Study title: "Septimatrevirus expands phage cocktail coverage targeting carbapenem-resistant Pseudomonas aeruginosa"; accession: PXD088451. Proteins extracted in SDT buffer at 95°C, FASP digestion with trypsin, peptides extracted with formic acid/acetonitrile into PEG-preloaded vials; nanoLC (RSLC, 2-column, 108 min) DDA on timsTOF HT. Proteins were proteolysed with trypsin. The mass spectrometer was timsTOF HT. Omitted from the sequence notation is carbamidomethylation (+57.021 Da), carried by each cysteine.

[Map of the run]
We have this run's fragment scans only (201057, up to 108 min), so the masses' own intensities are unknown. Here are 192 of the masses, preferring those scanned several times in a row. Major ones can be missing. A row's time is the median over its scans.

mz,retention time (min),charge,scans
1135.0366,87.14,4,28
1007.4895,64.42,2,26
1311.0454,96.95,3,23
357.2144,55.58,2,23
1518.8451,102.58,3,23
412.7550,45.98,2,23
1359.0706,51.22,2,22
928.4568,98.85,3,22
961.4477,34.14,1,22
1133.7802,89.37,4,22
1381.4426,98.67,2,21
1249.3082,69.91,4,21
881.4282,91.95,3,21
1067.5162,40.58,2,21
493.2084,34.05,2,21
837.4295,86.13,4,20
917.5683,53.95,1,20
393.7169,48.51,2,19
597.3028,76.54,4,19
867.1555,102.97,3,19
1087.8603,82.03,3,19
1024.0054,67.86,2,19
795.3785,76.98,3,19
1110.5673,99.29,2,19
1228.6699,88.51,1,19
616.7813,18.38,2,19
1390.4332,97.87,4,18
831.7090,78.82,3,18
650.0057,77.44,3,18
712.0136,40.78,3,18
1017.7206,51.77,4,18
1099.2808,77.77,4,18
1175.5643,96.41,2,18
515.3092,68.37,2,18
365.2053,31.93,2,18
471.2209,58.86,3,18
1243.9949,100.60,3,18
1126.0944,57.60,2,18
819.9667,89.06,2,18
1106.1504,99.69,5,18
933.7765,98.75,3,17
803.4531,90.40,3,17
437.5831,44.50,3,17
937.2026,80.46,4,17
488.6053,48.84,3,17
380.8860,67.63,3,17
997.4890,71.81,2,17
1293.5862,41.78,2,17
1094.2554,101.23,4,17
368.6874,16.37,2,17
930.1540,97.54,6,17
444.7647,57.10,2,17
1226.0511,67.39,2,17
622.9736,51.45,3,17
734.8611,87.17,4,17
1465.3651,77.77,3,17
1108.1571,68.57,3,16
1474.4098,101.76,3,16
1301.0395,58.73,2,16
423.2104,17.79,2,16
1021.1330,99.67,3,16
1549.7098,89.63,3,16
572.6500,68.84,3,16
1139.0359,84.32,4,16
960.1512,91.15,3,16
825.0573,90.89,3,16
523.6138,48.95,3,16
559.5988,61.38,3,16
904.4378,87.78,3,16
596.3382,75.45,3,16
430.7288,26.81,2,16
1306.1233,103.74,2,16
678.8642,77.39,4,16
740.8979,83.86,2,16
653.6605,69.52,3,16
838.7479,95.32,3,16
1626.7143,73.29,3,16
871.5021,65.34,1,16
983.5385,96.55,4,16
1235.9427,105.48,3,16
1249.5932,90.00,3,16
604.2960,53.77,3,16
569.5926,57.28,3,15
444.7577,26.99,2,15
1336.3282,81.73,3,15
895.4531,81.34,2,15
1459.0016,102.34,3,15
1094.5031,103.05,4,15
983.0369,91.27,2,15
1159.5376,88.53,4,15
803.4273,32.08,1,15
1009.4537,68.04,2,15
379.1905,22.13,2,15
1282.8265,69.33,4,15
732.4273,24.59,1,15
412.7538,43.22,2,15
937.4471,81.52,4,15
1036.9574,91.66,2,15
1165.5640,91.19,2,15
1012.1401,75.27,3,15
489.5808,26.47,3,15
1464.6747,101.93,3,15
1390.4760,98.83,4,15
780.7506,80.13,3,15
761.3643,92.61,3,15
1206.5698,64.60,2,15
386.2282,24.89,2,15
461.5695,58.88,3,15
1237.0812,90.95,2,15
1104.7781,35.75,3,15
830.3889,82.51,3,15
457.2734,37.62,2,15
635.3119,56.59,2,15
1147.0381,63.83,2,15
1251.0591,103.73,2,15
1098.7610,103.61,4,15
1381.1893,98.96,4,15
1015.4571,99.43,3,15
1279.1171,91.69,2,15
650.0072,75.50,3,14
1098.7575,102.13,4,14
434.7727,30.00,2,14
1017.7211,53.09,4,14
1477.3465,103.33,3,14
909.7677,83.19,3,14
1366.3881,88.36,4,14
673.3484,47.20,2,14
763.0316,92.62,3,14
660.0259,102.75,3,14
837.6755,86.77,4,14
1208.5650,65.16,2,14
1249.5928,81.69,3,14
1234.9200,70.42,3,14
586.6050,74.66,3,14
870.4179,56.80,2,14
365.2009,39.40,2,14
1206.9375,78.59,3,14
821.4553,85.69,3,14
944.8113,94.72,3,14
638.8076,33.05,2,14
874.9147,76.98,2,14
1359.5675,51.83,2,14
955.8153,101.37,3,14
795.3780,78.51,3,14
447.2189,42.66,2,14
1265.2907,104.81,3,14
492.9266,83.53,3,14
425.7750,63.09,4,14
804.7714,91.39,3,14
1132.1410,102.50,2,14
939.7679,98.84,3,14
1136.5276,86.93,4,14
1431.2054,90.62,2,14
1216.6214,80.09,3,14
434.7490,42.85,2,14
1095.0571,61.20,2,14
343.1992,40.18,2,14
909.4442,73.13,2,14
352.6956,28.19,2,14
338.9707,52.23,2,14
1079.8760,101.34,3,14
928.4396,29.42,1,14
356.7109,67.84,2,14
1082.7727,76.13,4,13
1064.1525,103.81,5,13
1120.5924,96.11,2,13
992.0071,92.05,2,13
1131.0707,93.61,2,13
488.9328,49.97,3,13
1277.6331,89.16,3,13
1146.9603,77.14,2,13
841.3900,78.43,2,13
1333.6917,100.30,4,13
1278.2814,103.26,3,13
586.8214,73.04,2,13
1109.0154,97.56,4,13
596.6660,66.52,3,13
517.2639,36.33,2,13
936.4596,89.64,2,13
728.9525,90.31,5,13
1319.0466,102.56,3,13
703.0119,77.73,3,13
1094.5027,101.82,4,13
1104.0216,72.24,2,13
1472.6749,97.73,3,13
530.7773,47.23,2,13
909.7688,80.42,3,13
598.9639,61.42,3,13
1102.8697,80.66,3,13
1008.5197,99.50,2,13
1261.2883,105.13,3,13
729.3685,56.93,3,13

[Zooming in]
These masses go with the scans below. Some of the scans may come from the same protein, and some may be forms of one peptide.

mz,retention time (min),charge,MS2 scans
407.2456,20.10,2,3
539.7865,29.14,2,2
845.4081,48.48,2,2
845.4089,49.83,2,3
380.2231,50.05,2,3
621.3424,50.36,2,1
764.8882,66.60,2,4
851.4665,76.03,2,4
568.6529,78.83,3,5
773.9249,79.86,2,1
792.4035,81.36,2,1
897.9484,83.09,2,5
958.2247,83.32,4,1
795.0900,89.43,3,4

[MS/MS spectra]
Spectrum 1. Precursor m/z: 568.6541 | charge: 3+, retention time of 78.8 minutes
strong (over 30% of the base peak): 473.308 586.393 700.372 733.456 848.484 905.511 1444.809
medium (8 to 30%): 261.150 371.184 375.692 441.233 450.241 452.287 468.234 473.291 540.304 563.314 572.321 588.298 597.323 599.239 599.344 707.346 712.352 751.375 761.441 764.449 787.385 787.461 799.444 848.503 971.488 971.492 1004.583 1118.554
Best candidate: MKPTLEVGDFILVNK
Reliability: confident, 99%
Annotated peaks:
y4+ 473.308
y5+ 586.393
y6+ 733.456
y7+ 848.484
y8+ 905.511
y9+ 1004.583
y13+ 1444.809
b6+ 700.372
b7+ 799.444
b9+ 971.488
b10+ 1118.554
int. PTLE 441.233
int. PTLEV 540.304
int. PTLEVG 597.323

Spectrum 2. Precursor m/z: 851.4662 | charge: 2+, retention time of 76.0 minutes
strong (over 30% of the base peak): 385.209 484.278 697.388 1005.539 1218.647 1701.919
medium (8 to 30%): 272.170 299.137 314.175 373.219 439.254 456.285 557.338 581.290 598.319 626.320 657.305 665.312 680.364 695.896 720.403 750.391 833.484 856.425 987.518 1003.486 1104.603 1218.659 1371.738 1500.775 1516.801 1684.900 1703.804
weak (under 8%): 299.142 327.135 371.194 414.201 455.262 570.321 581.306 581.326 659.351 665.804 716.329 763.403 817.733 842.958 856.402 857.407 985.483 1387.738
Best candidate: ALEAVNVN[+0.9840]GLYALTPR
Reliability: probable, 95%
Annotated peaks:
y2+ 272.170
y3+ 373.219
y5+ 557.338
y6+ 720.403
y7+ 833.484
y9+ 1005.539
y10+ 1104.603
y11+ 1218.647
y12++ 659.351
b3+ 314.175
b4+ 385.209
b5+ 484.278
b6+ 598.319
b7+ 697.388
y9-H2O+ 987.518
y13-NH3+ 1371.738
y14-NH3+ 1500.775
y14-H2O++ 750.391
b6-NH3+ 581.290
b7-NH3+ 680.364
a5+ 456.285
a6+ 570.321
precursor-NH3++ 842.958
precursor+ 1701.919

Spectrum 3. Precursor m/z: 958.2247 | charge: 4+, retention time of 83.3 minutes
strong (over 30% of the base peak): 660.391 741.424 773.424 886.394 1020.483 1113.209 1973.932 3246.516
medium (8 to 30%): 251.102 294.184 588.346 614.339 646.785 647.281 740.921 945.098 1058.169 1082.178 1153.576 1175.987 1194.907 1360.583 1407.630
Best candidate: not identified

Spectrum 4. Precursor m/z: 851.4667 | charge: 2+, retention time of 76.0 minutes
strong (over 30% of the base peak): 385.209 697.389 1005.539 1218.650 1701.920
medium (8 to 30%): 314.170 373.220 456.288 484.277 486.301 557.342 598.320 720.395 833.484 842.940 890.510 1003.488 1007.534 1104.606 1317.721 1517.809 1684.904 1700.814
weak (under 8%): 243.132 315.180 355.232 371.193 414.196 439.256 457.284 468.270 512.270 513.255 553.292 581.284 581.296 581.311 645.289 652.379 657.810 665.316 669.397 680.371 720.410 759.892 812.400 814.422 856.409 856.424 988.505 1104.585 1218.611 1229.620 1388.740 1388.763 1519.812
The same precursor as scan 2 and at about the same time. Shared peaks include scan 2's b7+, y3+, y5+, y6+, y7+, y9+, y10+ and y11+.
Best candidate: ALEAVNVN[+0.9840]GLYALTPR
Reliability: confident, 99%
Annotated peaks:
y3+ 373.220
y4+ 486.301
y5+ 557.342
y6+ 720.410
y7+ 833.484
y8+ 890.510
y9+ 1005.539
y10+ 1104.606
y11+ 1218.650
y12+ 1317.721
y13+ 1388.763
y14+ 1517.809
b3+ 314.170
b4+ 385.209
b5+ 484.277
b6+ 598.320
b7+ 697.389
y9-NH3+ 988.505
b6-NH3+ 581.296
a7+ 669.397
precursor+ 1701.920
int. LE 243.132
int. EAVN 414.196

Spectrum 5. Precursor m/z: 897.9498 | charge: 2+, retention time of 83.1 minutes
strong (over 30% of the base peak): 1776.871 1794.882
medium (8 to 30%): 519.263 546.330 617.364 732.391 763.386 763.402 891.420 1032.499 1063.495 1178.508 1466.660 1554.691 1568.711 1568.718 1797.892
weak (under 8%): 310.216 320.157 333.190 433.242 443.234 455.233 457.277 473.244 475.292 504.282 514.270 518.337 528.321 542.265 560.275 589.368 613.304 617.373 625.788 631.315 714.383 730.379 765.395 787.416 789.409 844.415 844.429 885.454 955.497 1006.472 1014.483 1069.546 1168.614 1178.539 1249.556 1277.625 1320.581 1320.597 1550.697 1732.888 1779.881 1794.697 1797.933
Best candidate: LLTFAAN[+0.9840]GNEPFWSAR
Reliability: confident, 99%
Annotated peaks:
y3+ 333.190
y4+ 519.263
y6+ 763.386
y8+ 1006.472
y9+ 1063.495
y10+ 1178.508
y11+ 1249.556
y12+ 1320.597
y14+ 1568.711
b4+ 475.292
b5+ 546.330
b6+ 617.364
b7+ 732.391
b8+ 789.409
b10+ 1032.499
y14-H2O+ 1550.697
b3-H2O+ 310.216
b4-H2O+ 457.277
b5-H2O+ 528.321
b7-H2O+ 714.383
b9-H2O+ 885.454
b10-H2O+ 1014.483
a6+ 589.368
precursor+ 1794.882
int. TFA 320.157
int. LTFA 433.242

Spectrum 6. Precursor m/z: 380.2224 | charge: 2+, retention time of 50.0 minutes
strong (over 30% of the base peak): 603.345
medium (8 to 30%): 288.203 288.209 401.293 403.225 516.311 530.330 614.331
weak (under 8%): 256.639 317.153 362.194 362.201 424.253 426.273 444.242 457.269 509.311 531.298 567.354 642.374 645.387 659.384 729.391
Best candidate: GVSLDLR
Reliability: probable, 85%
Competing matches: something unlisted (unlikely, 15%)
Annotated peaks:
y2+ 288.203
y3+ 403.225
y4+ 516.311
y5+ 603.345

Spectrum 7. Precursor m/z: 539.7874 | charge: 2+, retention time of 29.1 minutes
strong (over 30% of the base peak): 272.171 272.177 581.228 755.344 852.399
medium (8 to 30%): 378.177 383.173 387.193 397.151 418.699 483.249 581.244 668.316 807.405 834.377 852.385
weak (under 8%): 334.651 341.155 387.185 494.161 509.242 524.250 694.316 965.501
Best candidate: LLPSSGHDPR
Reliability: confident, 99%
Annotated peaks:
y2+ 272.171
y3+ 387.193
y4+ 524.250
y6+ 668.316
y7+ 755.344
y7++ 378.177
y8+ 852.399
y9++ 483.249
b8+ 807.405
y8-H2O+ 834.377
int. SGHD 397.151

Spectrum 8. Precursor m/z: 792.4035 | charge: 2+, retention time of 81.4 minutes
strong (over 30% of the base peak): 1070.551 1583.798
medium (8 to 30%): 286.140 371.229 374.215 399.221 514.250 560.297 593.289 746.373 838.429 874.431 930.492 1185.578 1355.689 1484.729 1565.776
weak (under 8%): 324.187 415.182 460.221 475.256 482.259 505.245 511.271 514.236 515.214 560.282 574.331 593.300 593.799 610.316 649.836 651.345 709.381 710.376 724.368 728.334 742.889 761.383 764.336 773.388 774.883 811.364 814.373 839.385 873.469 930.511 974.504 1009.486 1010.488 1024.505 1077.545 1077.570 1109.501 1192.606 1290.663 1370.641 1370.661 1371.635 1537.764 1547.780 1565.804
Best candidate: VEGIDPVQWWAQR
Reliability: confident, 99%
Annotated peaks:
y3+ 374.215
y4+ 560.297
y5+ 746.373
y6+ 874.431
y8+ 1070.551
y9+ 1185.578
y9++ 593.289
y10++ 649.836
y11+ 1355.689
y12+ 1484.729
b3+ 286.140
b4+ 399.221
b5+ 514.250
b7+ 710.376
b8+ 838.429
b9+ 1024.505
a4+ 371.229
precursor+ 1583.798
int. EGID 415.182

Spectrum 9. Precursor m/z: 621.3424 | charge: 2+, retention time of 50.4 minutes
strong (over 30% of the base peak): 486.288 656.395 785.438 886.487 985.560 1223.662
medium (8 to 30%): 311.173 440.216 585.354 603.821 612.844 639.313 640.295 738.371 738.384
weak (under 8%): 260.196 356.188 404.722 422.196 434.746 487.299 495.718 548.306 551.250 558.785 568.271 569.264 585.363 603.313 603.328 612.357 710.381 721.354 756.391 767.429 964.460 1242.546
Best candidate: QQVTEAVPELK
Reliability: confident, 99%
Annotated peaks:
y2+ 260.196
y4+ 486.288
y5+ 585.363
y6+ 656.395
y7+ 785.438
y8+ 886.487
y9+ 985.560
b3+ 356.188
b7+ 756.391
y7-H2O+ 767.429
y8-H2O++ 434.746
y10-H2O++ 548.306
b4-NH3+ 440.216
b5-H2O+ 568.271
b5-NH3+ 569.264
b6-H2O+ 639.313
b6-NH3+ 640.295
b7-H2O+ 738.384
b9-H2O+ 964.460

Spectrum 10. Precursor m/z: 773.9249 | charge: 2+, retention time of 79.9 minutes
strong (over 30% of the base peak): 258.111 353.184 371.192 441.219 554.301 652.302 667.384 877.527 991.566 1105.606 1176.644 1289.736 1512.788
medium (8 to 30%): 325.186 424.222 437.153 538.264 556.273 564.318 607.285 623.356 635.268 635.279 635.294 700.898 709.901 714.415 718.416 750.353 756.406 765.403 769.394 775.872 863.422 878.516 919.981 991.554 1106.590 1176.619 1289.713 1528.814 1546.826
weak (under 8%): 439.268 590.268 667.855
Best candidate: EQIANNPILLYMK
Reliability: confident, 99%
Annotated peaks:
y3+ 441.219
y4+ 554.301
y5+ 667.384
y7+ 877.527
y7++ 439.268
y8+ 991.566
y9+ 1105.606
y10+ 1176.644
y11+ 1289.736
b2+ 258.111
b3+ 371.192
b5+ 556.273
b3-H2O+ 353.184
b4-H2O+ 424.222
b5-H2O+ 538.264
b6-H2O+ 652.302
b7-NH3+ 750.353
b8-NH3+ 863.422
precursor-NH3++ 765.403
precursor+ 1546.826
int. NPI 325.186

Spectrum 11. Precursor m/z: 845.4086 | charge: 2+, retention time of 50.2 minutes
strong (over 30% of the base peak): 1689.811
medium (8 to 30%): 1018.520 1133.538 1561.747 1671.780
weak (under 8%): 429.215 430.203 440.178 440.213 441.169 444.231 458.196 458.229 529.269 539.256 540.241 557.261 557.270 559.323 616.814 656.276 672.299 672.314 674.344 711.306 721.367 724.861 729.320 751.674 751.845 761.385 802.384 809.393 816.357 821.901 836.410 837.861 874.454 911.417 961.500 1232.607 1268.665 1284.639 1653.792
Best candidate: GANSGAVDGSLSDEAALR
Reliability: confident, 99%
Annotated peaks:
y5+ 559.323
y6+ 674.344
y7+ 761.385
y8+ 874.454
y9+ 961.500
y10+ 1018.520
y11+ 1133.538
y12+ 1232.607
y12++ 616.814
y16+ 1561.747
b6+ 458.196
b7+ 557.270
b8+ 672.299
b9+ 729.320
b10+ 816.357
y14-NH3++ 672.314
b6-NH3+ 441.169
b7-H2O+ 539.256
b7-NH3+ 540.241
b9-H2O+ 711.306
b11-H2O+ 911.417
a6+ 430.203
precursor-H2O++ 836.410
precursor+ 1689.811

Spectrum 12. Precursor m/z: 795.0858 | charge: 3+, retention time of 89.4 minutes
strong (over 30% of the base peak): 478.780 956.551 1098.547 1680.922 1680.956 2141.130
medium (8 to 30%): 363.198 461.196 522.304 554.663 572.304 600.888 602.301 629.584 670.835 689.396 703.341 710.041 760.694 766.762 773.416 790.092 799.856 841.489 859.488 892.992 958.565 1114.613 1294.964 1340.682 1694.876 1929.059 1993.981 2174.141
Best candidate: ELPDFTPLVEQASPAVVNISTR
Reliability: probable, 90%
Annotated peaks:
y3+ 363.198
y6+ 689.396
y8+ 859.488
y9+ 956.551
y9++ 478.780
y10++ 522.304
y11+ 1114.613
y16+ 1680.922
y18+ 1929.059
y20+ 2141.130
b6+ 703.341
b12+ 1340.682
b16+ 1694.876
y5-H2O+ 572.304
y8-H2O+ 841.489

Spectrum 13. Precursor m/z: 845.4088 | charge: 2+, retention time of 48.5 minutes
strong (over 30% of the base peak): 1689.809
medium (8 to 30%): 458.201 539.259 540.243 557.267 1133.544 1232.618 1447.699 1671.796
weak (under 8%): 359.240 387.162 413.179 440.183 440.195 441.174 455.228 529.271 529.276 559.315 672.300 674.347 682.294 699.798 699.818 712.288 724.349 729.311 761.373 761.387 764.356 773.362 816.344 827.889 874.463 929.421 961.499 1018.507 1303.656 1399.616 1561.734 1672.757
The same precursor as scan 11, but 2 min earlier. The peaks in common include that scan's y6+, y7+, y8+, y9+, y10+, y11+, y12+ and y16+.
Best candidate: GANSGAVDGSLSDEAALR
Reliability: confident, 99%
Annotated peaks:
y3+ 359.240
y5+ 559.315
y6+ 674.347
y7+ 761.373
y8+ 874.463
y9+ 961.499
y10+ 1018.507
y11+ 1133.544
y12+ 1232.618
y13+ 1303.656
y15+ 1447.699
y15++ 724.349
y16+ 1561.734
b5+ 387.162
b6+ 458.201
b7+ 557.267
b8+ 672.300
b9+ 729.311
b10+ 816.344
b11+ 929.421
b6-H2O+ 440.183
b6-NH3+ 441.174
b7-H2O+ 539.259
b7-NH3+ 540.243
b9-NH3+ 712.288
a7+ 529.271
precursor+ 1689.809

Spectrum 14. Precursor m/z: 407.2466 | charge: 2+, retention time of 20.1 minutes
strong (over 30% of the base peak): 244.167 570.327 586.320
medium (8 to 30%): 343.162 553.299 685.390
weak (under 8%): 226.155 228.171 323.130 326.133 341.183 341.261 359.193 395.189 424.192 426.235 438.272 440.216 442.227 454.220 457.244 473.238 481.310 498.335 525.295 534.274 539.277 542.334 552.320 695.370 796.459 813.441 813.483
Best candidate: KVLNDPK
Reliability: confident, 99%
Annotated peaks:
y2+ 244.167
y3+ 359.193
y4+ 473.238
y5+ 586.320
y6+ 685.390
b2+ 228.171
b5+ 570.327
y2-H2O+ 226.155
y3-H2O+ 341.183
b4-NH3+ 438.272
b5-H2O+ 552.320
b5-NH3+ 553.299
a5+ 542.334
precursor+ 813.483
int. LND 343.162
int. LNDP 440.216

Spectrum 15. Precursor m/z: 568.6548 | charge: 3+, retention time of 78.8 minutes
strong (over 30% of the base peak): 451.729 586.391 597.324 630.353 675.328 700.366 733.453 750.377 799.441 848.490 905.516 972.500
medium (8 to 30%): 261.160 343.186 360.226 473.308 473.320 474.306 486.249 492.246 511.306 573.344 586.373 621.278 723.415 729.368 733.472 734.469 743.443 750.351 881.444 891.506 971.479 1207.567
The same precursor as scan 1 and at about the same time. Recurring here: scan 1's b6+, b7+, b9+, y4+, y5+, y6+, y7+ and y8+.
Best candidate: MKPTLEVGDFILVNK
Reliability: confident, 99%
Annotated peaks:
y2+ 261.160
y3+ 360.226
y4+ 473.308
y5+ 586.391
y6+ 733.453
y7+ 848.490
y8+ 905.516
b6+ 700.366
b7+ 799.441
b9+ 971.479
b9++ 486.249
int. PTLEVG 597.324

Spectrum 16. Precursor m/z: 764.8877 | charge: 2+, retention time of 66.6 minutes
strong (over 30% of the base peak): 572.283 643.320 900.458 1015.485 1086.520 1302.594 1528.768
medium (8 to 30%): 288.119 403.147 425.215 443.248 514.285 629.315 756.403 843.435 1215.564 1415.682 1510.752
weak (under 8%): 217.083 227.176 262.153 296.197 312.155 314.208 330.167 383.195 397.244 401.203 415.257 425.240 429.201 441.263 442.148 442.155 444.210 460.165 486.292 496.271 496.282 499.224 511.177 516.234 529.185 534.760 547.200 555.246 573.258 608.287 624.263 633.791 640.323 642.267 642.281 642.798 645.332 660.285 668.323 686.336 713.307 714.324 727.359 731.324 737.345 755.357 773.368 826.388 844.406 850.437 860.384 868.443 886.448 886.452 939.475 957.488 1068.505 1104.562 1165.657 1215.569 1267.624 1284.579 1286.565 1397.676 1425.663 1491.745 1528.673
Best candidate: unidentified

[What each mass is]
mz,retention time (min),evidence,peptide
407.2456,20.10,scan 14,KVLNDPK
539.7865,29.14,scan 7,LLPSSGHDPR
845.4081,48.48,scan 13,GANSGAVDGSLSDEAALR
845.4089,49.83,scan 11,GANSGAVDGSLSDEAALR
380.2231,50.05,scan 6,GVSLDLR
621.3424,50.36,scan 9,QQVTEAVPELK
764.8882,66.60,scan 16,no label
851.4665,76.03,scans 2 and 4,ALEAVNVN[+0.9840]GLYALTPR
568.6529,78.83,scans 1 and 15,MKPTLEVGDFILVNK
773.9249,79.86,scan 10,EQIANNPILLYMK
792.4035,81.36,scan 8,VEGIDPVQWWAQR
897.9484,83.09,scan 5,LLTFAAN[+0.9840]GNEPFWSAR
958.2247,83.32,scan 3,no label
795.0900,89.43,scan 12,ELPDFTPLVEQASPAVVNISTR